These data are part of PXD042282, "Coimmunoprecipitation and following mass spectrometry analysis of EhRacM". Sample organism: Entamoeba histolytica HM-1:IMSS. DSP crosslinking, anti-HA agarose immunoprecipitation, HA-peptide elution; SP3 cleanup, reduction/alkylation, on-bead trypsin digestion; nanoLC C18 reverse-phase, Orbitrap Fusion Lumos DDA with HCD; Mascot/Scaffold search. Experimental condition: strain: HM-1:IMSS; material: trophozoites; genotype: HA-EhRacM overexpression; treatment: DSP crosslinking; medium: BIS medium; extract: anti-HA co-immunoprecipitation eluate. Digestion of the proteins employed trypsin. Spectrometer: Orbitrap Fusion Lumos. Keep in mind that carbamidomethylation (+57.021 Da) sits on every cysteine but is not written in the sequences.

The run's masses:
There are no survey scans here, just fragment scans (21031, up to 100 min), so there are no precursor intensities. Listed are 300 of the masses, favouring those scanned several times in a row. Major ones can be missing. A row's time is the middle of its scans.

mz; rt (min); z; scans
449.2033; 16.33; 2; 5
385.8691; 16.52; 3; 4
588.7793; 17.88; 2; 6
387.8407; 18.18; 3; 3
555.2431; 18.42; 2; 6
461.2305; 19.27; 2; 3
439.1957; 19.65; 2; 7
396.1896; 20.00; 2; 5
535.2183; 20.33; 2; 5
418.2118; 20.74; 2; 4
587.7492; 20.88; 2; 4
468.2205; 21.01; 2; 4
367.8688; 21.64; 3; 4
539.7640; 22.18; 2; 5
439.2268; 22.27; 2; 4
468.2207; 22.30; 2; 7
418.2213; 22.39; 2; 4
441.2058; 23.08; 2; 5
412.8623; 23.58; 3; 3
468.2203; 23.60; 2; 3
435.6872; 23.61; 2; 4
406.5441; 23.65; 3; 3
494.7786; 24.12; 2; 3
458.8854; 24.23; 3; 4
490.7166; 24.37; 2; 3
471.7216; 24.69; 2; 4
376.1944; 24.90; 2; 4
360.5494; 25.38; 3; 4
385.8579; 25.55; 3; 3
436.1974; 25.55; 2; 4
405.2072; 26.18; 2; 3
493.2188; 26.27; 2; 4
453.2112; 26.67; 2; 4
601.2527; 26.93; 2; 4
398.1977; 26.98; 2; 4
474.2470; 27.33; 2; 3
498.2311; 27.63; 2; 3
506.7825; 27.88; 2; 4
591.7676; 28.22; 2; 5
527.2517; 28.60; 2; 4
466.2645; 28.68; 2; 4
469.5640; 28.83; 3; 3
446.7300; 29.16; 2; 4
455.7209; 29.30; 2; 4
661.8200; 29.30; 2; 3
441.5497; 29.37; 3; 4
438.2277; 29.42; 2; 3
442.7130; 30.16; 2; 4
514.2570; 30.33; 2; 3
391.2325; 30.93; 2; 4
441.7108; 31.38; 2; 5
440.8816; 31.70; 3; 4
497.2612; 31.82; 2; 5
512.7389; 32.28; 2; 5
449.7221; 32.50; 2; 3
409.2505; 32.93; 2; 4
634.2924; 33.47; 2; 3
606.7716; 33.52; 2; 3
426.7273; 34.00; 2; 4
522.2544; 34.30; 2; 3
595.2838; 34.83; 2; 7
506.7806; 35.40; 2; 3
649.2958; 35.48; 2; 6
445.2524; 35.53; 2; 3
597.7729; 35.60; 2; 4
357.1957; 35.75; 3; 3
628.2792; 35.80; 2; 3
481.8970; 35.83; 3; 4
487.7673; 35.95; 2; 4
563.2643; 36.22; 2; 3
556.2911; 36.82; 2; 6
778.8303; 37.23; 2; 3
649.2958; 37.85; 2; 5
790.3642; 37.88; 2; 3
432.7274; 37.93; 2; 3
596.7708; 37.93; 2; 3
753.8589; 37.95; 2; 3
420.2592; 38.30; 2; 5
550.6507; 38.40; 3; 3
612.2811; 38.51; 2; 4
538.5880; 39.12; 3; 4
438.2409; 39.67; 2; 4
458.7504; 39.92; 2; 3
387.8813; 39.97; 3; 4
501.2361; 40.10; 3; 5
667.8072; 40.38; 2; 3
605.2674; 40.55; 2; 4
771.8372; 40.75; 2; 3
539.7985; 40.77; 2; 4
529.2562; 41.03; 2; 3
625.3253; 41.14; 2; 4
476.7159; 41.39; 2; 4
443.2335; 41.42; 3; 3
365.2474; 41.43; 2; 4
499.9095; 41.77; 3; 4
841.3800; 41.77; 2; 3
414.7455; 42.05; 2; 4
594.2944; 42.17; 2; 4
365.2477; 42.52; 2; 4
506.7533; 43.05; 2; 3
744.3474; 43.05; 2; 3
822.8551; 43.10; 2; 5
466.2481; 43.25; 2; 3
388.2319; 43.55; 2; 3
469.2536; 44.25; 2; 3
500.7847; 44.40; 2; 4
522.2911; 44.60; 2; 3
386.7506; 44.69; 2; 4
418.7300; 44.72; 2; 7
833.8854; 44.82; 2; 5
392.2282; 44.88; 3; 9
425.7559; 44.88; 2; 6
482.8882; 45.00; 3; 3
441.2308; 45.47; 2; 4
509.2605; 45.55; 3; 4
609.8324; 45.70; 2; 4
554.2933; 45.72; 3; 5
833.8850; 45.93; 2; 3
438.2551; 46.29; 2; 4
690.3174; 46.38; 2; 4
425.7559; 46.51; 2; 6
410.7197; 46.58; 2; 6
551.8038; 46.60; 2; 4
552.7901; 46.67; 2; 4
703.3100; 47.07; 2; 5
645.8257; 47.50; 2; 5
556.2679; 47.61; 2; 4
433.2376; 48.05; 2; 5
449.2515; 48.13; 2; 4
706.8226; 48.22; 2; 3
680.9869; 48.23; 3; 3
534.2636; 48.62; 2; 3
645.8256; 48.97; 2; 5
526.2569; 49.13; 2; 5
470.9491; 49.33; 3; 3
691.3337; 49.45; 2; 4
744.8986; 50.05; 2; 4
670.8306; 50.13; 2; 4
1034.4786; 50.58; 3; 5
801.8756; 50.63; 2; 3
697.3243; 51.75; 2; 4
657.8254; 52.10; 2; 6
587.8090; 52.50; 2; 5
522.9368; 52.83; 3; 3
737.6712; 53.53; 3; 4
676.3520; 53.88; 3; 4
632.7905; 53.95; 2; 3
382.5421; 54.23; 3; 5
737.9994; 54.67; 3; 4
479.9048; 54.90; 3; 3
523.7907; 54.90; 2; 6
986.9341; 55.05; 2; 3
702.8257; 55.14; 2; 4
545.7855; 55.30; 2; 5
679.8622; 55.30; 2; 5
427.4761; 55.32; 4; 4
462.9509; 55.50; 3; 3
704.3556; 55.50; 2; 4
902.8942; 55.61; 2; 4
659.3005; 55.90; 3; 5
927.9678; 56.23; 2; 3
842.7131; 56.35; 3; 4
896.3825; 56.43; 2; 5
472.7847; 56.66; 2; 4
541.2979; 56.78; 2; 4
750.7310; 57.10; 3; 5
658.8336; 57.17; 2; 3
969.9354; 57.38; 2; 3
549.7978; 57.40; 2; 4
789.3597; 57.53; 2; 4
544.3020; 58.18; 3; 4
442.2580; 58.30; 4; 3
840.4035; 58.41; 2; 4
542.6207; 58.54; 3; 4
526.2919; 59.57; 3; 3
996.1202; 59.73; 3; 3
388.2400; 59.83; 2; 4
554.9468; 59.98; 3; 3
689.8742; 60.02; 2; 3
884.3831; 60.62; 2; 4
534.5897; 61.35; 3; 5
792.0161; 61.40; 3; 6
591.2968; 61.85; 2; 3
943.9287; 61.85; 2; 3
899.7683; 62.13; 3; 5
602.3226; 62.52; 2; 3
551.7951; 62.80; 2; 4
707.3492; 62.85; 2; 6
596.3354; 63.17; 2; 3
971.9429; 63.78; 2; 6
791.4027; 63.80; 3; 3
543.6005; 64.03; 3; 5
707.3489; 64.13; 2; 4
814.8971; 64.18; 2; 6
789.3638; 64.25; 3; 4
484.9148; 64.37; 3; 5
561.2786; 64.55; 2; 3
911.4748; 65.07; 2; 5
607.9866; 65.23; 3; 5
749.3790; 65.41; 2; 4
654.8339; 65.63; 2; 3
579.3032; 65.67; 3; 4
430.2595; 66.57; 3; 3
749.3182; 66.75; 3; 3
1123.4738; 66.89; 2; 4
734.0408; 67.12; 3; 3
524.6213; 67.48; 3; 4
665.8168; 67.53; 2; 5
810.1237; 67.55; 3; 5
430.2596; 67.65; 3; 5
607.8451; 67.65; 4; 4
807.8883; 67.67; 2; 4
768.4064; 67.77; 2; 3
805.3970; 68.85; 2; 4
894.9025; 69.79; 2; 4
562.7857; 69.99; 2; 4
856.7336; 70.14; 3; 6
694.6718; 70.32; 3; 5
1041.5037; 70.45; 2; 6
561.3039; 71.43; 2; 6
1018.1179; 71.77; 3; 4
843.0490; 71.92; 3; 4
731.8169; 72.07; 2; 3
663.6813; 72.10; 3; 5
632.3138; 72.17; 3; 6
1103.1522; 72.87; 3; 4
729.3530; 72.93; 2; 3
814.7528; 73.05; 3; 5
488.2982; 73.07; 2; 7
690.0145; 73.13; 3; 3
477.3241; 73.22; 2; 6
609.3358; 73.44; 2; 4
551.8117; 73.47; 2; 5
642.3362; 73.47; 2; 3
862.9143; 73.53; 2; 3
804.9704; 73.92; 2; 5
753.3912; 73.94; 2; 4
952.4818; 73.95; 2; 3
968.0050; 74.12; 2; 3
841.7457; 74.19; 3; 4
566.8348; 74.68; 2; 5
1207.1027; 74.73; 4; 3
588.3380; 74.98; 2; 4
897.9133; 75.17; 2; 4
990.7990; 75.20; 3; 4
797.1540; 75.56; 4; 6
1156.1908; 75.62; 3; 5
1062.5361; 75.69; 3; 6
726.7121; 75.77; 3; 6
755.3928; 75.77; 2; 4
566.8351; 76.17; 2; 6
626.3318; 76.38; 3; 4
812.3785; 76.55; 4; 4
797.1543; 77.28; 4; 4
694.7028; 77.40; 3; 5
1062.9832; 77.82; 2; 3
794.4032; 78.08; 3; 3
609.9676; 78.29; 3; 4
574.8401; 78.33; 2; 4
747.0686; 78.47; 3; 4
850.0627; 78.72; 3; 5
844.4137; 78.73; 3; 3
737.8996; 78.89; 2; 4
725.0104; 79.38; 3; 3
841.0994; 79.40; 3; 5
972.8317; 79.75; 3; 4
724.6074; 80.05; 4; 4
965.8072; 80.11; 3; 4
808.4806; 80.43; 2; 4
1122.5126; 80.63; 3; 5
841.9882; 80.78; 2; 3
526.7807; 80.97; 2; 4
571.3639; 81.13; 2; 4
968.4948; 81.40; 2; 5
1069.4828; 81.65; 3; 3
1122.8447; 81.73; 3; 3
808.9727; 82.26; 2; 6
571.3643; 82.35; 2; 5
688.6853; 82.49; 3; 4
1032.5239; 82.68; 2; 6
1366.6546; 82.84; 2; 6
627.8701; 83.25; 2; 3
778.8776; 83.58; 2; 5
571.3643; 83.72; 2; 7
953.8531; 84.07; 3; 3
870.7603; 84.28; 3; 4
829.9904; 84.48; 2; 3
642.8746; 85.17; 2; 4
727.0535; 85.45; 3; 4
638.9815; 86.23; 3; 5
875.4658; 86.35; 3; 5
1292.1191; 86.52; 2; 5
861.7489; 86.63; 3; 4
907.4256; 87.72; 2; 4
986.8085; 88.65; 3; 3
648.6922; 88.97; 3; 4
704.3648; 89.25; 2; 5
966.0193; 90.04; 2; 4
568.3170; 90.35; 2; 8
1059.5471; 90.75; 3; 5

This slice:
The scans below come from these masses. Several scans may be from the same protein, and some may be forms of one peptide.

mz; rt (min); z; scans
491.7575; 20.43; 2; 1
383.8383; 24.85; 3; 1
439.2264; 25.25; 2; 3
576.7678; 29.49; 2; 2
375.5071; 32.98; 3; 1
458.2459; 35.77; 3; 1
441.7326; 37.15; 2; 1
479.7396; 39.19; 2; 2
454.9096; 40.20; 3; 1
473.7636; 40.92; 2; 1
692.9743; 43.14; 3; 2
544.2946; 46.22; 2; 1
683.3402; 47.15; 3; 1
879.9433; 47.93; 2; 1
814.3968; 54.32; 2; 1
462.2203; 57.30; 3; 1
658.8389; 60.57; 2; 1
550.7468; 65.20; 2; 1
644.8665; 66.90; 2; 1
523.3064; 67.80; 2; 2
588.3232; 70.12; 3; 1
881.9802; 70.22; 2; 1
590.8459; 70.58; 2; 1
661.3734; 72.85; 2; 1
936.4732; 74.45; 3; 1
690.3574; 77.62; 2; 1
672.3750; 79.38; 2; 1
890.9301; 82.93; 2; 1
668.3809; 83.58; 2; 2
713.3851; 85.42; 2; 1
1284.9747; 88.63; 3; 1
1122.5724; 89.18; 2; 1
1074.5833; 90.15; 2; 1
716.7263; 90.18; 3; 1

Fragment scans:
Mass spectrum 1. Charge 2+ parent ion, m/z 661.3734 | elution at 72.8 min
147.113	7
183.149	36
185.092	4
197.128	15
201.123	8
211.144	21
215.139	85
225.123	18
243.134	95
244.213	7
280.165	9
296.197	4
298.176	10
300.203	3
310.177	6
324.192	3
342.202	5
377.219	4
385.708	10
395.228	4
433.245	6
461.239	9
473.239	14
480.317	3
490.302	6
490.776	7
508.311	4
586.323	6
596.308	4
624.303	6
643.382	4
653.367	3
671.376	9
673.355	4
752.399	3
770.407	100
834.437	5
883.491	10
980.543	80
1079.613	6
First choice: ELVPLPSIYYK
Est. probability: 99%
From: Inositol-3-phosphate synthase (EHI_070720, C4M5S9)
Ion assignments:
147.113  y1
310.177  y2
473.239  y3
586.323  y4
673.355  y5
770.407  y6
385.708  y6++
883.491  y7
980.543  y8
490.776  y8++
1079.613  y9
243.134  b2
342.202  b3
752.399  y6-H2O
433.245  y7-H2O++
225.123  b2-H2O
324.192  b3-H2O
215.139  a2
183.149  internal PL-CO
185.092  internal PS
197.128  internal VP
201.123  internal SI
211.144  internal PL
280.165  internal LPS-H2O
298.176  internal LPS
395.228  internal PLPS
461.239  internal PSIY
508.311  internal PLPSI
624.303  internal PSIYY
671.376  internal PLPSIY

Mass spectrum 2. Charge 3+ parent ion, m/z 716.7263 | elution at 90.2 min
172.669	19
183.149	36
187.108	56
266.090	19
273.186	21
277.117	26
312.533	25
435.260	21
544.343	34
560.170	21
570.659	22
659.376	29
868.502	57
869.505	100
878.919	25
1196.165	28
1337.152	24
First choice: DVFVNTITLFEPIDGVIQK
Est. probability: 60%
From: Guanine nucleotide exchange factor (EHI_072110, C4M614), if the peptide is right
Ion assignments:
544.343  y5
659.376  y6
869.505  y8
435.260  y8++
187.108  a2
277.117  internal FE

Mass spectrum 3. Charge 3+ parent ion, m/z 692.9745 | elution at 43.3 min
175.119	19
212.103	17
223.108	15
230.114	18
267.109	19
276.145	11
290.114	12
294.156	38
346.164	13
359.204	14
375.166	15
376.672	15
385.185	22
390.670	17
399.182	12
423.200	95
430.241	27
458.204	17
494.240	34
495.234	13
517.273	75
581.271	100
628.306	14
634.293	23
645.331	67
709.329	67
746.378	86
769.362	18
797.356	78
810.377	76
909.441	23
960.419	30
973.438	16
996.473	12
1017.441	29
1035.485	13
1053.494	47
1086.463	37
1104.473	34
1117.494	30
First choice: GVHEPNYYGSYTQSATM(ox)R
Est. probability: 99%
From: Inositol-3-phosphate synthase (EHI_070720, C4M5S9)
Ion assignments:
175.119  y1
494.240  y4
581.271  y5
709.329  y6
810.377  y7
973.438  y8
1117.494  y10
294.156  b3
423.200  b4
212.103  b4++
634.293  b6
797.356  b7
399.182  b7++
960.419  b8
1017.441  b9
1104.473  b10
359.204  y3-CH4SO
430.241  y4-CH4SO
517.273  y5-CH4SO
645.331  y6-CH4SO
346.164  y6-H2O++
746.378  y7-CH4SO
909.441  y8-CH4SO
996.473  y9-CH4SO
1053.494  y10-CH4SO
276.145  b3-H2O
390.670  b7-NH3++
1086.463  b10-H2O
769.362  a7
230.114  internal TQ
267.109  internal HE
375.166  internal PNY

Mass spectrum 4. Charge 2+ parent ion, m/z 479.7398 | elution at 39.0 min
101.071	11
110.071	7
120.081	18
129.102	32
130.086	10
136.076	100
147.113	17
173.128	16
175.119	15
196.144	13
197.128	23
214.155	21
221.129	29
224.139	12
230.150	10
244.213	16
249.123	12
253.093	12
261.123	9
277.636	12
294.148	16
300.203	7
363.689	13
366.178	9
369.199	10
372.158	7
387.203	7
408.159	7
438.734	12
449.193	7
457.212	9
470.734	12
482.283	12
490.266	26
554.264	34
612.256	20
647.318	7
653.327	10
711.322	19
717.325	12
First choice: QLYPYM(ox)K
Est. probability: 99%
From: Inositol-3-phosphate synthase (EHI_070720, C4M5S9)
Ion assignments:
147.113  y1
294.148  y2
457.212  y3
554.264  y4
277.636  y4++
717.325  y5
129.102  y1-H2O
130.086  y1-NH3
230.150  y2-CH4SO
490.266  y4-CH4SO
653.327  y5-CH4SO
224.139  b2-H2O
387.203  b3-H2O
647.318  b5-H2O
101.071  a1
214.155  a2
470.734  p-H2O++
261.123  internal YP
408.159  internal PYM(ox)
136.076  imm(Y)

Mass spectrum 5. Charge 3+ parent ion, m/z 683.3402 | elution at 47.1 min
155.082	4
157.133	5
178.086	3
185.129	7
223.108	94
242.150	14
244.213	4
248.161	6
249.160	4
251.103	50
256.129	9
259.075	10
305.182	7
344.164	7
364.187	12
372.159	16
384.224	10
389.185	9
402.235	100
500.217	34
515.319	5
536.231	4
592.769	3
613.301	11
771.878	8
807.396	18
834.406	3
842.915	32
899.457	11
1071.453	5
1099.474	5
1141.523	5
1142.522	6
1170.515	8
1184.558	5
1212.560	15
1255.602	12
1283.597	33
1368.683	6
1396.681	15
First choice: SYIAANQDDRADNVIPGTK
Est. probability: 90%
From: Inositol-3-phosphate synthase (EHI_070720, C4M5S9)
Ion assignments:
248.161  y2
305.182  y3
402.235  y4
515.319  y5
771.878  y14++
807.396  y15++
842.915  y16++
899.457  y17++
251.103  b2
364.187  b3
384.224  y4-H2O
249.160  y5-H2O++
834.406  y16-NH3++
223.108  a2
155.082  internal PG
157.133  internal IA-CO
185.129  internal IA
256.129  internal PGT

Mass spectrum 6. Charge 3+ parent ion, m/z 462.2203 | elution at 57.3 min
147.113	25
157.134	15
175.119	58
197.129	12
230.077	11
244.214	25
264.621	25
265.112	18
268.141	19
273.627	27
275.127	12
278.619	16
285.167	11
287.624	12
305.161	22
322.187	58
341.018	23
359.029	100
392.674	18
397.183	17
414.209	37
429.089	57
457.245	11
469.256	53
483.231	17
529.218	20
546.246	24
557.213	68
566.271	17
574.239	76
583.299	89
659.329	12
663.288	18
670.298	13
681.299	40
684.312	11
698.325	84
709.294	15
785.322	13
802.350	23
First choice: QRECLDNFFR
Est. probability: 99%
From: Inositol-3-phosphate synthase (EHI_070720, C4M5S9)
Ion assignments:
175.119  y1
322.187  y2
469.256  y3
583.299  y4
698.325  y5
285.167  b2
414.209  b3
574.239  b4
287.624  b4++
802.350  b6
305.161  y2-NH3
566.271  y4-NH3
681.299  y5-NH3
268.141  b2-NH3
397.183  b3-NH3
557.213  b4-NH3
278.619  b4-H2O++
670.298  b5-NH3
785.322  b6-NH3
392.674  b6-H2O++
546.246  a4
230.077  internal DN

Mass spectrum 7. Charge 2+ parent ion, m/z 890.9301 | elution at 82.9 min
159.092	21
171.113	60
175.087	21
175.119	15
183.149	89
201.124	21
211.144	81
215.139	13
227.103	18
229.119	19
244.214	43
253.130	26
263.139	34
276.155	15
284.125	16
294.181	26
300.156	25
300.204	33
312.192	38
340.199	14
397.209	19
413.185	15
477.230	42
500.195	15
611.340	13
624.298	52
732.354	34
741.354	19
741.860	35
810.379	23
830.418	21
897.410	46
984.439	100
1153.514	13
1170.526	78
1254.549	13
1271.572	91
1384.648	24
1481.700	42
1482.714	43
First choice: IGEPLTWSSWFSNEK
Est. probability: 99%
From: Guanine nucleotide exchange factor (EHI_072110, C4M614)
Ion assignments:
276.155  y2
477.230  y4
624.298  y5
810.379  y6
897.410  y7
984.439  y8
1170.526  y9
1271.572  y10
1384.648  y11
1481.700  y12
741.354  y12++
171.113  b2
300.156  b3
397.209  b4
611.340  b6
1254.549  y10-NH3
732.354  y12-H2O++
183.149  internal PL-CO
211.144  internal PL
215.139  internal LT
227.103  internal EP
284.125  internal GEP
294.181  internal PLT-H2O
312.192  internal PLT
159.092  imm(W)
1482.714  y12 isotope

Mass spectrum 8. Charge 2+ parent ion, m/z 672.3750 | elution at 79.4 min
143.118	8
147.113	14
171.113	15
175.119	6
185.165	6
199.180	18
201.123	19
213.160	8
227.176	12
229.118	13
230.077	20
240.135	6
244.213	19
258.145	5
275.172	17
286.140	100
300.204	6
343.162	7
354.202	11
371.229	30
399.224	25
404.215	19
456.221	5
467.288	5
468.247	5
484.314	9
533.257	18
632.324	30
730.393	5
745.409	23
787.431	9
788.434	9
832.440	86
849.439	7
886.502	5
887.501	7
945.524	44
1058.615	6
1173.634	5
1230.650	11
First choice: LGDLLSIVEEGAK
Est. probability: 99%
From: 3' exoribonuclease family protein (EHI_040320, C4M2G1)
Ion assignments:
147.113  y1
275.172  y3
404.215  y4
533.257  y5
632.324  y6
745.409  y7
832.440  y8
945.524  y9
1058.615  y10
1173.634  y11
1230.650  y12
171.113  b2
286.140  b3
399.224  b4
201.123  y2-NH3
143.118  a2
258.145  a3
371.229  a4
185.165  internal IV-CO
199.180  internal LL-CO
213.160  internal IV
227.176  internal LL
229.118  internal DL

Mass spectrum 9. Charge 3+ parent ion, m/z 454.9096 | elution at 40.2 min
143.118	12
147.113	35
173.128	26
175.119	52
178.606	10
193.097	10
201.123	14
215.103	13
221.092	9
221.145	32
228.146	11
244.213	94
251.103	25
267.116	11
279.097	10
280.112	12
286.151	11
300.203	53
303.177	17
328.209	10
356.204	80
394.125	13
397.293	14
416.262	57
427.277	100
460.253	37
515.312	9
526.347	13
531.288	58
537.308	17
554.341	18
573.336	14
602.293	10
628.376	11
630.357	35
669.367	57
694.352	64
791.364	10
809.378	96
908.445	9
First choice: RAQVVDYDLQR
Est. probability: 99%
From: Inositol-3-phosphate synthase (EHI_070720, C4M5S9)
Ion assignments:
175.119  y1
303.177  y2
416.262  y3
531.288  y4
694.352  y5
809.378  y6
908.445  y7
228.146  b2
356.204  b3
178.606  b3++
554.341  b5
669.367  b6
286.151  y2-NH3
791.364  y6-H2O
537.308  b5-NH3
328.209  a3
526.347  a5
215.103  internal VD
251.103  internal DY-CO
279.097  internal DY
394.125  internal DYD

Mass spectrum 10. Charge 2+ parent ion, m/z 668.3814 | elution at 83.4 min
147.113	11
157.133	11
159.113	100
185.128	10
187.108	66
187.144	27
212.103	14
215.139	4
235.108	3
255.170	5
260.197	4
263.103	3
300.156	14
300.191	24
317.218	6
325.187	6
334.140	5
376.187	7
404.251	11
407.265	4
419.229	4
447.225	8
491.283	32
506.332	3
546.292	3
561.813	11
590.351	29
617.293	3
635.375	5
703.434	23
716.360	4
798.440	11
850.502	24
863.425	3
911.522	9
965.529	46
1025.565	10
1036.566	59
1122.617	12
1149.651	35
First choice: SVLADFLVSSGLK
Est. probability: 99%
From: Inositol-3-phosphate synthase (EHI_070720, C4M5S9)
Ion assignments:
147.113  y1
260.197  y2
317.218  y3
404.251  y4
491.283  y5
590.351  y6
703.434  y7
850.502  y8
965.529  y9
1036.566  y10
1149.651  y11
187.108  b2
300.191  b3
159.113  a2
157.133  internal LA-CO
185.128  internal LA
235.108  internal DF-CO
263.103  internal DF
300.156  internal LAD
334.140  internal ADF
376.187  internal DFL
447.225  internal LADF
Likely also present: TLPNLYEVFIK (2+, m/z 668.88): b2 215.139, y3 407.265, y4 506.332, y5 635.375, y6 798.440, y7 911.522, y8 1025.565, y9 1122.617

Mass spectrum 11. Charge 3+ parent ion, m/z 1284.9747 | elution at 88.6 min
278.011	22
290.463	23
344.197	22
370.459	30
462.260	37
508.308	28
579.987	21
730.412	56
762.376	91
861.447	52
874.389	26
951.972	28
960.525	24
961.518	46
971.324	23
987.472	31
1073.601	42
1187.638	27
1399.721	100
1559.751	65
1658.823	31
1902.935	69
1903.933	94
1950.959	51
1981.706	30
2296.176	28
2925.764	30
First choice: LGATSEGEEIYAPYKDILPFVCPDNIVVGGWDISK
Est. probability: 90%
From: Inositol-3-phosphate synthase (EHI_070720, C4M5S9)
Ion assignments:
462.260  y4
762.376  y7
861.447  y8
960.525  y9
1073.601  y10
1187.638  y11
1399.721  y13
1559.751  y14
1658.823  y15
1902.935  y17
951.972  y17++
874.389  b9
987.472  b10
1950.959  b18
344.197  internal PFV
730.412  internal PYKDIL
1903.933  y17 isotope

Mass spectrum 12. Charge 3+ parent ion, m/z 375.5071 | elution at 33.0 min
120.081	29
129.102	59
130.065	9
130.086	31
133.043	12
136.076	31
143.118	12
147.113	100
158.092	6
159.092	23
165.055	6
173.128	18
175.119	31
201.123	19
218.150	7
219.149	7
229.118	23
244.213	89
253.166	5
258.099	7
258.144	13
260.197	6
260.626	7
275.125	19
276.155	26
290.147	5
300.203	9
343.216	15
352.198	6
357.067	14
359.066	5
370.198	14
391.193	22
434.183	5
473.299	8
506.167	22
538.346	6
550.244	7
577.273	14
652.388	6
First choice: HHLCWTDR
Est. probability: 99%
From: Inositol-3-phosphate synthase (EHI_070720, C4M5S9)
Ion assignments:
175.119  y1
290.147  y2
391.193  y3
577.273  y4
275.125  b2
158.092  y1-NH3
370.198  b3-H2O
133.043  imm(C(cam))
159.092  imm(W)

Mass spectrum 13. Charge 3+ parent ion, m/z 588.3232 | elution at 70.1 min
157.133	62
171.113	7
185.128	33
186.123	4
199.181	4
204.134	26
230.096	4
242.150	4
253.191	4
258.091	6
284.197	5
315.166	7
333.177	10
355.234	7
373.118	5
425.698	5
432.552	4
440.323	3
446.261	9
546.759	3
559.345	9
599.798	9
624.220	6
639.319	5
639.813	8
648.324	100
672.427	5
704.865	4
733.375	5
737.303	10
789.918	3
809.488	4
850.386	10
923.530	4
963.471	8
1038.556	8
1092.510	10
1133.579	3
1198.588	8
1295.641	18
First choice: ALLGLPCDNHLLLEGK
Est. probability: 99%
From: Inositol-3-phosphate synthase (EHI_070720, C4M5S9)
Ion assignments:
204.134  y2
333.177  y3
446.261  y4
559.345  y5
672.427  y6
809.488  y7
923.530  y8
1038.556  y9
1198.588  y10
599.798  y10++
1295.641  y11
648.324  y11++
704.865  y12++
733.375  y13++
789.918  y14++
185.128  b2
355.234  b4
186.123  y2-H2O
315.166  y3-H2O
639.319  y11-H2O++
639.813  y11-NH3++
157.133  a2
171.113  internal LG
230.096  internal PC-CO
258.091  internal PC
284.197  internal LLG
373.118  internal PCD
624.220  internal PCDNH
737.303  internal PCDNHL

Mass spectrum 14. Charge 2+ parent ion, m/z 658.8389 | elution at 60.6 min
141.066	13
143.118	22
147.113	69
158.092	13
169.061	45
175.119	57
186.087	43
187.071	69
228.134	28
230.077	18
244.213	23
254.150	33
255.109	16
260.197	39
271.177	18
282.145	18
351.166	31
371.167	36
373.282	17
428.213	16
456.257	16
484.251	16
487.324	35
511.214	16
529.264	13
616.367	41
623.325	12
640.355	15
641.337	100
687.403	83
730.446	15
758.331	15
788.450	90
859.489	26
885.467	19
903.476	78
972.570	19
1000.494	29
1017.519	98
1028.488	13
First choice: EGLNDTAENLLK
Est. probability: 99%
From: Inositol-3-phosphate synthase (EHI_070720, C4M5S9)
Ion assignments:
147.113  y1
260.197  y2
373.282  y3
487.324  y4
616.367  y5
687.403  y6
788.450  y7
903.476  y8
1017.519  y9
187.071  b2
885.467  y8-H2O
1000.494  y9-NH3
169.061  b2-H2O
282.145  b3-H2O
511.214  b5-H2O
228.134  internal LN
230.077  internal ND
428.213  internal AENL

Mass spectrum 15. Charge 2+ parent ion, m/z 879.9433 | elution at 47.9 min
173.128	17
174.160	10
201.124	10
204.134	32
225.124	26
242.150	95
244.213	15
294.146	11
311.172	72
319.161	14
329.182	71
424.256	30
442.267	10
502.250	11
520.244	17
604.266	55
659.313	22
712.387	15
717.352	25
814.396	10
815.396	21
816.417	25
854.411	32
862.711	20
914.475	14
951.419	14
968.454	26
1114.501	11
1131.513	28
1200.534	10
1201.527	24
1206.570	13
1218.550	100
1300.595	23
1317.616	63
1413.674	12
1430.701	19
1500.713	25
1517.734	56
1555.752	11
First choice: LQSIVSYNHLGNNDGK
Est. probability: 99%
From: Inositol-3-phosphate synthase (EHI_070720, C4M5S9)
Ion assignments:
204.134  y2
319.161  y3
604.266  y6
717.352  y7
854.411  y8
968.454  y9
1131.513  y10
1218.550  y11
1317.616  y12
659.313  y12++
1430.701  y13
1517.734  y14
242.150  b2
329.182  b3
442.267  b4
1555.752  b14
951.419  y9-NH3
1114.501  y10-NH3
1200.534  y11-H2O
1201.527  y11-NH3
1300.595  y12-NH3
1413.674  y13-NH3
1500.713  y14-NH3
814.396  y15-H2O++
225.124  b2-NH3
311.172  b3-H2O
424.256  b4-H2O
173.128  internal SI-CO
201.124  internal SI

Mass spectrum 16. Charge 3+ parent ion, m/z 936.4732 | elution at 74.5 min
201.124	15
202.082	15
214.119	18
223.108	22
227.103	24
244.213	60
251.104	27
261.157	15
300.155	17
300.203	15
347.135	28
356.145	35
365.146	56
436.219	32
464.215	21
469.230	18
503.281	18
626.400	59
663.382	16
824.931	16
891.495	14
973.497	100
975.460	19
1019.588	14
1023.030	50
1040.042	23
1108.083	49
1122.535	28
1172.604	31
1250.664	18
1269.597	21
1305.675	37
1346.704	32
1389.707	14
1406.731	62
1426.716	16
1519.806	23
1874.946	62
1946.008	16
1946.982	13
First choice: YSNVEGIVAPEEITGNDKEVFILDR
Est. probability: 99%
From: Guanine nucleotide exchange factor (EHI_072110, C4M614)
Ion assignments:
663.382  y5
891.495  y7
1019.588  y8
1305.675  y11
1406.731  y12
1519.806  y13
824.931  y14++
1874.946  y16
973.497  y17++
1023.030  y18++
1108.083  y20++
1172.604  y21++
251.104  b2
365.146  b3
464.215  b4
1389.707  y12-NH3
347.135  b3-H2O
223.108  a2
436.219  a4
202.082  internal SN
214.119  internal NV
227.103  internal PE
300.155  internal EGI
356.145  internal PEE
469.230  internal PEEI

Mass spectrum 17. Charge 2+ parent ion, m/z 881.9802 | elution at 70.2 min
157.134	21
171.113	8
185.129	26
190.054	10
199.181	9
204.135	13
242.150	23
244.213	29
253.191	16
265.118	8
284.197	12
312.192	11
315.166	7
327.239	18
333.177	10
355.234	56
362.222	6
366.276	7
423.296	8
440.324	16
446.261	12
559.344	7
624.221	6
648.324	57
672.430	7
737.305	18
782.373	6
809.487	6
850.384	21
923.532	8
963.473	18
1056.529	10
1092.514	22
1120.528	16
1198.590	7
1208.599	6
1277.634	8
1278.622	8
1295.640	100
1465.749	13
The same neutral mass as scan 13, in a different charge state and at about the same time. Recurring here: that scan's y4, y5, y6, y7, y8, y10, y11 and y11++.
First choice: ALLGLPCDNHLLLEGK
Est. probability: 99%
From: Inositol-3-phosphate synthase (EHI_070720, C4M5S9)
Ion assignments:
204.135  y2
333.177  y3
446.261  y4
559.344  y5
672.430  y6
809.487  y7
923.532  y8
1198.590  y10
1295.640  y11
648.324  y11++
1465.749  y13
185.129  b2
355.234  b4
315.166  y3-H2O
1277.634  y11-H2O
1278.622  y11-NH3
157.134  a2
327.239  a4
171.113  internal LG
284.197  internal LLG
624.221  internal PCDNH
737.305  internal PCDNHL

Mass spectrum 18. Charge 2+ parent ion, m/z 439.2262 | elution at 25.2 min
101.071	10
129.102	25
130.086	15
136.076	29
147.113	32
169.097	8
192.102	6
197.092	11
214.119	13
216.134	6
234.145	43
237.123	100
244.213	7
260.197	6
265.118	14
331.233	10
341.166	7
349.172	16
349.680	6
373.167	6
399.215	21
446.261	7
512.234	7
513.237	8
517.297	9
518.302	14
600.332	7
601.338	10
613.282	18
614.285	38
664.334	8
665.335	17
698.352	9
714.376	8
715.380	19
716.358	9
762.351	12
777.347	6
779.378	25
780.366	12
First choice: VNM(ox)ADALK
Est. probability: 99%
From: Inositol-3-phosphate synthase (EHI_070720, C4M5S9)
Ion assignments:
147.113  y1
260.197  y2
331.233  y3
446.261  y4
517.297  y5
664.334  y6
214.119  b2
129.102  y1-H2O
130.086  y1-NH3
600.332  y6-CH4SO
714.376  y7-CH4SO
197.092  b2-NH3

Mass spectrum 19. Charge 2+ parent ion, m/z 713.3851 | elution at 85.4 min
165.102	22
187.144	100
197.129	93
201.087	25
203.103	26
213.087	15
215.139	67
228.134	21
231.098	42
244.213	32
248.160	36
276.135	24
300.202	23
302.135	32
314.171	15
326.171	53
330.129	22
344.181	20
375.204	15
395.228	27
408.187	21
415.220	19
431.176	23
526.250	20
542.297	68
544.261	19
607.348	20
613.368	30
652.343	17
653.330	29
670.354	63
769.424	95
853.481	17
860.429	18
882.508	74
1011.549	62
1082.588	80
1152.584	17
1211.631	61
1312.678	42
First choice: ITEAEIVQFFTK
Est. probability: 99%
From: Guanine nucleotide exchange factor (EHI_072110, C4M614)
Ion assignments:
248.160  y2
395.228  y3
542.297  y4
670.354  y5
769.424  y6
882.508  y7
1011.549  y8
1082.588  y9
1211.631  y10
1312.678  y11
215.139  b2
344.181  b3
415.220  b4
544.261  b5
652.343  y5-H2O
653.330  y5-NH3
197.129  b2-H2O
326.171  b3-H2O
526.250  b5-H2O
187.144  a2
201.087  internal EA
203.103  internal TE-CO
213.087  internal TE-H2O
228.134  internal VQ
231.098  internal TE
276.135  internal QF
302.135  internal TEA
314.171  internal AEI
330.129  internal EAE
375.204  internal VQF
431.176  internal TEAE

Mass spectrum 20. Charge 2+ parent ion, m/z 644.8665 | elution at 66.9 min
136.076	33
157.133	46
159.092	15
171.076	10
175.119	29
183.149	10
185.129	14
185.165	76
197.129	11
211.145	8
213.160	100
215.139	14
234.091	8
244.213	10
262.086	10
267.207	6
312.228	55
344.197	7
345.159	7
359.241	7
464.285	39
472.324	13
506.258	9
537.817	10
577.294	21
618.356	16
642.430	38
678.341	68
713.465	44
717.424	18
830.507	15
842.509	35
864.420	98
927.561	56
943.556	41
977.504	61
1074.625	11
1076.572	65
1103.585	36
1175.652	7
First choice: IVVLWTATTER
Est. probability: 99%
From: Inositol-3-phosphate synthase (EHI_070720, C4M5S9)
Ion assignments:
175.119  y1
506.258  y4
577.294  y5
678.341  y6
864.420  y7
977.504  y8
1076.572  y9
1175.652  y10
213.160  b2
312.228  b3
185.165  a2
159.092  imm(W)
Likely also present: AICTEAGLLALR (2+, m/z 644.36): b2 185.129, b3 345.159, y3 359.241, y4 472.324, y6 642.430, y7 713.465, y8 842.509, y9 943.556, y10 1103.585

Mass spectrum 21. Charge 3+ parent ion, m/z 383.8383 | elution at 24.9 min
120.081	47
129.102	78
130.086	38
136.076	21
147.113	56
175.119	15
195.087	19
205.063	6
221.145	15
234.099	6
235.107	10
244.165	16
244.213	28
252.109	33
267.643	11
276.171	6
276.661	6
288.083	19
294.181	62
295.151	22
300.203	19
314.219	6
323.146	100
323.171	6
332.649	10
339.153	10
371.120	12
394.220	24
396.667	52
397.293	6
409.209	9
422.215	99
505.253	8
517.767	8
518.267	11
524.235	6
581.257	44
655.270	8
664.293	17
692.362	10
First choice: HGGAVM(ox)GDDFK
Est. probability: 99%
From: Inositol-3-phosphate synthase (EHI_070720, C4M5S9)
Ion assignments:
147.113  y1
294.181  y2
409.209  y3
524.235  y4
581.257  y5
195.087  b2
252.109  b3
323.146  b4
422.215  b5
129.102  y1-H2O
130.086  y1-NH3
276.171  y2-H2O
664.293  y6-CH4SO
234.099  b3-H2O
505.253  b6-CH4SO
295.151  a4
394.220  a5
205.063  internal M(ox)G
288.083  internal GDD
120.081  imm(F)

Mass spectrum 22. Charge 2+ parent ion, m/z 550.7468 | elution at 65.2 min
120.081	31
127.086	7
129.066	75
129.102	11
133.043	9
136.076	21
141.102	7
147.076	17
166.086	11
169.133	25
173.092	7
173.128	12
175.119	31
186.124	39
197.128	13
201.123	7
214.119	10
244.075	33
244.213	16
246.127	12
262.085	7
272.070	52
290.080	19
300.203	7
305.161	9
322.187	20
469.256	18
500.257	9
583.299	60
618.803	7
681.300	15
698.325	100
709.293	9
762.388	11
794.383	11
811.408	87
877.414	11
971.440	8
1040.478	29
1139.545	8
Relative to scan 6, this peptide measures about 284.16 Da lighter. Recurring here: scan 6's y1, y2, y3, y4 and y5. Shifted by that mass: that scan's b4 to 290.080 (b2 here).
First choice: ECLDNFFR
Est. probability: 99%
From: Inositol-3-phosphate synthase (EHI_070720, C4M5S9)
Ion assignments:
175.119  y1
322.187  y2
469.256  y3
583.299  y4
698.325  y5
811.408  y6
971.440  y7
290.080  b2
305.161  y2-NH3
681.300  y5-NH3
794.383  y6-NH3
272.070  b2-H2O
262.085  a2
120.081  imm(F)
133.043  imm(C(cam))
Likely also present: NVSLPVYDYVTHSR (3+, m/z 550.62): b2 214.119, y4 500.257, y6 762.388, y7 877.414, y8 1040.478, y9 1139.545

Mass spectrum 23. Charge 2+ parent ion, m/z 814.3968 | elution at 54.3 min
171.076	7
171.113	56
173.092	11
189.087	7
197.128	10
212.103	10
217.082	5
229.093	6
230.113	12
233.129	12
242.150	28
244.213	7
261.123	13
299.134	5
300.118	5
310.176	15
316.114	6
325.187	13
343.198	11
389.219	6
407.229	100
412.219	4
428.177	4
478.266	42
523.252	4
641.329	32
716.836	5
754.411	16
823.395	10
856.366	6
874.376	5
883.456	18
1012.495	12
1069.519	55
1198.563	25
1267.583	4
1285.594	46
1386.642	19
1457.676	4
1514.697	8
First choice: LGATSEGEEIYAPYK
Est. probability: 99%
From: Inositol-3-phosphate synthase (EHI_070720, C4M5S9)
Ion assignments:
310.176  y2
407.229  y3
478.266  y4
641.329  y5
754.411  y6
883.456  y7
1012.495  y8
1069.519  y9
1198.563  y10
1285.594  y11
1386.642  y12
1457.676  y13
1514.697  y14
171.113  b2
242.150  b3
343.198  b4
874.376  b9
389.219  y3-H2O
1267.583  y11-H2O
325.187  b4-H2O
412.219  b5-H2O
856.366  b9-H2O
171.076  internal TS-H2O
173.092  internal AT
189.087  internal TS
212.103  internal GAT-H2O
217.082  internal SE
230.113  internal GAT
233.129  internal PY-CO
261.123  internal PY
316.114  internal EGE

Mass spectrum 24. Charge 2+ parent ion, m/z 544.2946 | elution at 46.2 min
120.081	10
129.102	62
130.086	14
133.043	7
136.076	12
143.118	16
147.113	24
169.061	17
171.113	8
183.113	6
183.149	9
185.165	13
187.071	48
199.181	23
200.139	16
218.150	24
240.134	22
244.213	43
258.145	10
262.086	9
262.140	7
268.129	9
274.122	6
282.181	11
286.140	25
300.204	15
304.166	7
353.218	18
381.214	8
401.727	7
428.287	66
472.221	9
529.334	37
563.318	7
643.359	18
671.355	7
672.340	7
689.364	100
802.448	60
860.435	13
First choice: EGVICTPIAK
Est. probability: 99%
From: Inositol-3-phosphate synthase (EHI_070720, C4M5S9)
Ion assignments:
147.113  y1
218.150  y2
428.287  y4
529.334  y5
689.364  y6
802.448  y7
401.727  y7++
187.071  b2
286.140  b3
129.102  y1-H2O
130.086  y1-NH3
200.139  y2-H2O
671.355  y6-H2O
672.340  y6-NH3
169.061  b2-H2O
268.129  b3-H2O
381.214  b4-H2O
258.145  a3
262.086  internal CT
274.122  internal IC
282.181  internal PIA
472.221  internal ICTP
133.043  imm(C(cam))

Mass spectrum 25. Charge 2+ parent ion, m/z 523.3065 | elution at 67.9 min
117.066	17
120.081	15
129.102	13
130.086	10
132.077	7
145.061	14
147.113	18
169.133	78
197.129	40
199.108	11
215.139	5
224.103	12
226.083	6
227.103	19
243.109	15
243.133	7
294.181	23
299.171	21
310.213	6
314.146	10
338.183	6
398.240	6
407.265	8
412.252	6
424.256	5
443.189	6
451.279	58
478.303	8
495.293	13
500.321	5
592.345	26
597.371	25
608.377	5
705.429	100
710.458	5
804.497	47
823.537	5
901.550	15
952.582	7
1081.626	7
First choice: GSPVINALFK
Est. probability: 99%
From: Inositol-3-phosphate synthase (EHI_070720, C4M5S9)
Ion assignments:
147.113  y1
294.181  y2
407.265  y3
478.303  y4
592.345  y5
705.429  y6
804.497  y7
901.550  y8
451.279  y8++
145.061  b2
129.102  y1-H2O
130.086  y1-NH3
224.103  b3-H2O
117.066  a2
169.133  internal PV-CO
197.129  internal PV
299.171  internal INA
310.213  internal PVI
398.240  internal VINA
412.252  internal INAL
424.256  internal PVIN
495.293  internal PVINA
608.377  internal PVINAL
120.081  imm(F)

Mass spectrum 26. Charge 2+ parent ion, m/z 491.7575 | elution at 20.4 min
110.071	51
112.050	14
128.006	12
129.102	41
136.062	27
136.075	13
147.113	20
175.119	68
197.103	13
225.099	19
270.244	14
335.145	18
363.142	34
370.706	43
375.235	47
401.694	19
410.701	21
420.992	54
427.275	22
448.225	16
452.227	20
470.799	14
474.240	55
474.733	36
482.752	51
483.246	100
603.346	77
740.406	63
First choice: QNHLDTVR
Est. probability: 95%
From: Inositol-3-phosphate synthase (EHI_070720, C4M5S9)
Ion assignments:
175.119  y1
375.235  y3
603.346  y5
740.406  y6
370.706  y6++
225.099  b2-H2O
363.142  b3-NH3
482.752  p-H2O++
483.246  p-NH3++
110.071  imm(H)

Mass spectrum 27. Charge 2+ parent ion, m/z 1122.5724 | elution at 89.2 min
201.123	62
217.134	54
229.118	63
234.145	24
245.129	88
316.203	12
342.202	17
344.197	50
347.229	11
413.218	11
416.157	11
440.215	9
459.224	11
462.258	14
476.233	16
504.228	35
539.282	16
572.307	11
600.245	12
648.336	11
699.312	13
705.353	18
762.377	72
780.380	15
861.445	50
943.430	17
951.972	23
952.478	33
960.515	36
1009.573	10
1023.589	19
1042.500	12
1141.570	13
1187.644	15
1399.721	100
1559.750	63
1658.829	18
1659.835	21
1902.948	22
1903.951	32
Compared with scan 11, the neutral mass is about 1608.77 Da lighter. Shared peaks include that scan's y8, y9, y11, y13, y14, y15, y17 and y17++.
First choice: DILPFVCPDNIVVGGWDISK
Est. probability: 99%
From: Inositol-3-phosphate synthase (EHI_070720, C4M5S9)
Ion assignments:
234.145  y2
347.229  y3
462.258  y4
648.336  y5
705.353  y6
762.377  y7
861.445  y8
960.515  y9
1187.644  y11
1399.721  y13
1559.750  y14
780.380  y14++
1658.829  y15
1902.948  y17
951.972  y17++
229.118  b2
342.202  b3
201.123  a2
217.134  internal PF-CO
245.129  internal PF
344.197  internal PFV
416.157  internal GGWD
440.215  internal PDNI
504.228  internal PFVC
539.282  internal PDNIV
952.478  y17++ isotope
1659.835  y15 isotope
1903.951  y17 isotope

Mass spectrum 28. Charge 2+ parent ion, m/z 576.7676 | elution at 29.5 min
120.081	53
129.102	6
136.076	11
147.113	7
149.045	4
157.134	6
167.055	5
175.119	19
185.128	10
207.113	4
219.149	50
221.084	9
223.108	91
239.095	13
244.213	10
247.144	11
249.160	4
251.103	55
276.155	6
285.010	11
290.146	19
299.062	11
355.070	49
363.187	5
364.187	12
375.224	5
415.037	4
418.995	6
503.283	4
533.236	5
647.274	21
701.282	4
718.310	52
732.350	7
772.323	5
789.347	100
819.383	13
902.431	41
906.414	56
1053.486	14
First choice: SYIAANQDDR
Est. probability: 99%
From: Inositol-3-phosphate synthase (EHI_070720, C4M5S9)
Ion assignments:
175.119  y1
290.146  y2
533.236  y4
647.274  y5
718.310  y6
789.347  y7
902.431  y8
251.103  b2
364.187  b3
701.282  y6-NH3
772.323  y7-NH3
223.108  a2
157.134  internal IA-CO
185.128  internal IA
136.076  imm(Y)
Likely also present: VFSSNDQVEK (2+, m/z 576.78): y1 147.113, b2 247.144, y2 276.155, y3 375.224, y4 503.283, y6 732.350, y7 819.383, y8 906.414, y9 1053.486

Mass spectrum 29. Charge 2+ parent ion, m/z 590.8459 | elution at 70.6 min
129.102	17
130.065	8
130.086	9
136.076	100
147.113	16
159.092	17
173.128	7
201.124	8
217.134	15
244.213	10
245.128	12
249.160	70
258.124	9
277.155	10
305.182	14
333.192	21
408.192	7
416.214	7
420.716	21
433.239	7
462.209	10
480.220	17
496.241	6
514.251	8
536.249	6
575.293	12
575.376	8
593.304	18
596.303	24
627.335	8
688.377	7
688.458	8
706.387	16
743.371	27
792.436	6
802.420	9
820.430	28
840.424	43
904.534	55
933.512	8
First choice: YISEITTLLK
Est. probability: 90%
From: Guanine nucleotide exchange factor (EHI_072110, C4M614)
Ion assignments:
147.113  y1
575.376  y5
688.458  y6
904.534  y8
277.155  b2
129.102  y1-H2O
130.086  y1-NH3
249.160  a2
136.076  imm(Y)
Likely also present: ENVHLLNLPFYQTGK (3+, m/z 591.65): y3 305.182, y4 433.239, b4 480.220, b5 593.304, y5 596.303, b6 706.387, y6 743.371, b7 820.430, y7 840.424, b8 933.512

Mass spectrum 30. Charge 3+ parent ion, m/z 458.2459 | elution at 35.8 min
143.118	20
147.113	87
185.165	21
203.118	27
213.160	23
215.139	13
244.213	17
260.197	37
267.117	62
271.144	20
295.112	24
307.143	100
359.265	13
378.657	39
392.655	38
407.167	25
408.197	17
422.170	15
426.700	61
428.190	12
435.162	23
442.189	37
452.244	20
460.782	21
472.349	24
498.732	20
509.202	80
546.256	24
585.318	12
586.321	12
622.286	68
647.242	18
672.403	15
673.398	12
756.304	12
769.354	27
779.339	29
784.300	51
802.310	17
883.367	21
First choice: EGEHPDHVIVIK
Est. probability: 99%
From: Inositol-3-phosphate synthase (EHI_070720, C4M5S9)
Ion assignments:
147.113  y1
260.197  y2
359.265  y3
472.349  y4
460.782  y8++
802.310  b7
585.318  y10-NH3++
435.162  b4-H2O
647.242  b6-H2O
784.300  b7-H2O
392.655  b7-H2O++
883.367  b8-H2O
442.189  b8-H2O++
498.732  b9-H2O++
452.244  p-H2O+++
Likely also present: M(ox)FLSDCK (2+, m/z 458.70): b2 295.112, y2 307.143, b3 408.197, y3 422.170, y4 509.202, y5 622.286, y6 769.354

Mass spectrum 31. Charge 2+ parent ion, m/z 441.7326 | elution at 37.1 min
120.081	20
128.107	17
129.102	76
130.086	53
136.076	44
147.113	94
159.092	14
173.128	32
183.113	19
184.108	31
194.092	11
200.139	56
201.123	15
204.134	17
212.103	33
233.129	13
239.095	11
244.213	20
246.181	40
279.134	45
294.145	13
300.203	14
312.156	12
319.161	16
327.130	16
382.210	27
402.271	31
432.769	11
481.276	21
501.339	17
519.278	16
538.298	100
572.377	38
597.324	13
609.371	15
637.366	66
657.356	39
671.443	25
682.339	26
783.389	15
First choice: VTYSIDGK
Est. probability: 99%
From: Inositol-3-phosphate synthase (EHI_070720, C4M5S9)
Ion assignments:
147.113  y1
204.134  y2
319.161  y3
519.278  y5
682.339  y6
783.389  y7
201.123  b2
129.102  y1-H2O
130.086  y1-NH3
183.113  b2-H2O
173.128  a2
136.076  imm(Y)

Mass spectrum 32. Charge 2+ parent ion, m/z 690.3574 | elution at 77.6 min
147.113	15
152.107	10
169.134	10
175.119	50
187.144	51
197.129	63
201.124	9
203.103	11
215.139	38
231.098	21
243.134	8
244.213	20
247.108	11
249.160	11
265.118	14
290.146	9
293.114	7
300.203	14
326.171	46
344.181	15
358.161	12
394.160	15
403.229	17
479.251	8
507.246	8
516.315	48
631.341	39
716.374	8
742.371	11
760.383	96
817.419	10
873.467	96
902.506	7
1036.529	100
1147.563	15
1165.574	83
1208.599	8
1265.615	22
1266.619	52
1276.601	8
First choice: LTEYLEDLLDR
Est. probability: 99%
From: Guanine nucleotide exchange factor (EHI_072110, C4M614)
Ion assignments:
175.119  y1
290.146  y2
403.229  y3
516.315  y4
631.341  y5
760.383  y6
873.467  y7
1036.529  y8
1165.574  y9
1266.619  y10
215.139  b2
344.181  b3
507.246  b4
742.371  y6-H2O
1147.563  y9-H2O
197.129  b2-H2O
326.171  b3-H2O
187.144  a2
479.251  a4
203.103  internal TE-CO
231.098  internal TE
243.134  internal LE
265.118  internal EY-CO
293.114  internal EY
358.161  internal LED
394.160  internal TEY

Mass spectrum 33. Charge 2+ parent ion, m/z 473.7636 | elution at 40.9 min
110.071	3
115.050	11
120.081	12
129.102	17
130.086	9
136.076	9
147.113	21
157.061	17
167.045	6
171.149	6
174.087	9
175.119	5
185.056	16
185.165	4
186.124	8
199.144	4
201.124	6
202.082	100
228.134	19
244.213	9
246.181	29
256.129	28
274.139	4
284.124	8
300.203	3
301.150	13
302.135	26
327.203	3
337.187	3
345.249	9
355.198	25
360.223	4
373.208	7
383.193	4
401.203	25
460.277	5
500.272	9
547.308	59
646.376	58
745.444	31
First choice: SNVVSDVVK
Est. probability: 99%
From: Inositol-3-phosphate synthase (EHI_070720, C4M5S9)
Ion assignments:
147.113  y1
246.181  y2
345.249  y3
460.277  y4
547.308  y5
646.376  y6
745.444  y7
202.082  b2
301.150  b3
129.102  y1-H2O
130.086  y1-NH3
185.056  b2-NH3
284.124  b3-NH3
383.193  b4-NH3
174.087  a2
171.149  internal VV-CO
199.144  internal VV
302.135  internal VSD
401.203  internal VVSD

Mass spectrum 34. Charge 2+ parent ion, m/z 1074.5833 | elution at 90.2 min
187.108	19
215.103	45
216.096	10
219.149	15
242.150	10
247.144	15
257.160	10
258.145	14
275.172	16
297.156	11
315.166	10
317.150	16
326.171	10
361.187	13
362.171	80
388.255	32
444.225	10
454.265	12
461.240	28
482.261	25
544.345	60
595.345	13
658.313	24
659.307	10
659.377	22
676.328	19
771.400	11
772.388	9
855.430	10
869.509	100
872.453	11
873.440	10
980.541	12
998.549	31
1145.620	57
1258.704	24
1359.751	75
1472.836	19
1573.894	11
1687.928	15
First choice: DVFVNTITLFEPIDGVIQK
Est. probability: 99%
From: Guanine nucleotide exchange factor (EHI_072110, C4M614)
Ion assignments:
275.172  y2
388.255  y3
544.345  y5
659.377  y6
869.509  y8
998.549  y9
1145.620  y10
1258.704  y11
1359.751  y12
1472.836  y13
1573.894  y14
1687.928  y15
215.103  b2
362.171  b3
461.240  b4
676.328  b6
257.160  y2-H2O
258.145  y2-NH3
980.541  y9-H2O
658.313  b6-H2O
659.307  b6-NH3
771.400  b7-H2O
772.388  b7-NH3
872.453  b8-H2O
873.440  b8-NH3
187.108  a2
216.096  internal NT
219.149  internal VF-CO
242.150  internal IQ
247.144  internal VF
297.156  internal VNT-H2O
315.166  internal VNT
326.171  internal PID
361.187  internal FVN
482.261  internal PIDGV
595.345  internal PIDGVI

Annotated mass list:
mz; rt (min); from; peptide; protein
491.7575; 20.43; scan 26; QNHLDTVR; Inositol-3-phosphate synthase (C4M5S9)
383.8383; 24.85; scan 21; HGGAVM(ox)GDDFK; Inositol-3-phosphate synthase (C4M5S9)
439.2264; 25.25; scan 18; VNM(ox)ADALK; Inositol-3-phosphate synthase (C4M5S9)
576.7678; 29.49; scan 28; SYIAANQDDR; Inositol-3-phosphate synthase (C4M5S9)
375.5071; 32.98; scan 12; HHLCWTDR; Inositol-3-phosphate synthase (C4M5S9)
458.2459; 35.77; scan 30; EGEHPDHVIVIK; Inositol-3-phosphate synthase (C4M5S9)
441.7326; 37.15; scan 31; VTYSIDGK; Inositol-3-phosphate synthase (C4M5S9)
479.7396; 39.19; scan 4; QLYPYM(ox)K; Inositol-3-phosphate synthase (C4M5S9)
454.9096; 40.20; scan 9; RAQVVDYDLQR; Inositol-3-phosphate synthase (C4M5S9)
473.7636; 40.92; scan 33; SNVVSDVVK; Inositol-3-phosphate synthase (C4M5S9)
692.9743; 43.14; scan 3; GVHEPNYYGSYTQSATM(ox)R; Inositol-3-phosphate synthase (C4M5S9)
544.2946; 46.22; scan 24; EGVICTPIAK; Inositol-3-phosphate synthase (C4M5S9)
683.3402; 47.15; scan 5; SYIAANQDDRADNVIPGTK; Inositol-3-phosphate synthase (C4M5S9)
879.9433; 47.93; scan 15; LQSIVSYNHLGNNDGK; Inositol-3-phosphate synthase (C4M5S9)
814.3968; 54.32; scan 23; LGATSEGEEIYAPYK; Inositol-3-phosphate synthase (C4M5S9)
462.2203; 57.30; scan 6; QRECLDNFFR; Inositol-3-phosphate synthase (C4M5S9)
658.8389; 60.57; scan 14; EGLNDTAENLLK; Inositol-3-phosphate synthase (C4M5S9)
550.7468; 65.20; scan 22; ECLDNFFR; Inositol-3-phosphate synthase (C4M5S9)
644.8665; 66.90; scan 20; IVVLWTATTER; Inositol-3-phosphate synthase (C4M5S9)
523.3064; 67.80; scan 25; GSPVINALFK; Inositol-3-phosphate synthase (C4M5S9)
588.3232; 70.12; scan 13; ALLGLPCDNHLLLEGK; Inositol-3-phosphate synthase (C4M5S9)
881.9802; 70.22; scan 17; ALLGLPCDNHLLLEGK; Inositol-3-phosphate synthase (C4M5S9)
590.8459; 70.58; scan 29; YISEITTLLK; Guanine nucleotide exchange factor (C4M614)
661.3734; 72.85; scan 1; ELVPLPSIYYK; Inositol-3-phosphate synthase (C4M5S9)
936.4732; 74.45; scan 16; YSNVEGIVAPEEITGNDKEVFILDR; Guanine nucleotide exchange factor (C4M614)
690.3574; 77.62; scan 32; LTEYLEDLLDR; Guanine nucleotide exchange factor (C4M614)
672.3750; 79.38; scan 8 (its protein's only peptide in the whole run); LGDLLSIVEEGAK; 3' exoribonuclease family protein (C4M2G1) (rests on one peptide)
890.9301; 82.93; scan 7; IGEPLTWSSWFSNEK; Guanine nucleotide exchange factor (C4M614)
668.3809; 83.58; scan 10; SVLADFLVSSGLK; Inositol-3-phosphate synthase (C4M5S9)
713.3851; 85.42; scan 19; ITEAEIVQFFTK; Guanine nucleotide exchange factor (C4M614)
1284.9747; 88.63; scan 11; LGATSEGEEIYAPYKDILPFVCPDNIVVGGWDISK; Inositol-3-phosphate synthase (C4M5S9)
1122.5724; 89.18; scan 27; DILPFVCPDNIVVGGWDISK; Inositol-3-phosphate synthase (C4M5S9)
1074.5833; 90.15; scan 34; DVFVNTITLFEPIDGVIQK; Guanine nucleotide exchange factor (C4M614)
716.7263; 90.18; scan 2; DVFVNTITLFEPIDGVIQK (uncertain); Guanine nucleotide exchange factor (C4M614), if the peptide is right

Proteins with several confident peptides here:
- Scans 1, 3, 4, 5, 6, 9, 10, 11, 12, 13, 14, 15, 17, 18, 20, 21, 22, 23, 24, 25, 26, 27, 28, 30, 31 and 33: 25 peptides of Inositol-3-phosphate synthase (EHI_070720, C4M5S9). These scans cover residues 33-42, 79-86, 88-204, 219-229, 235-246, 292-302, 310-338, 354-362, 370-381, 437-444 and 468-503 of its 508 residues.
- Scans 7, 16, 19, 29, 32 and 34: 6 peptides of Guanine nucleotide exchange factor (EHI_072110, C4M614). These scans cover residues 140-164, 475-484, 503-513, 520-534, 563-581 and 698-709 of its 894 residues. Scan 2 may belong here too.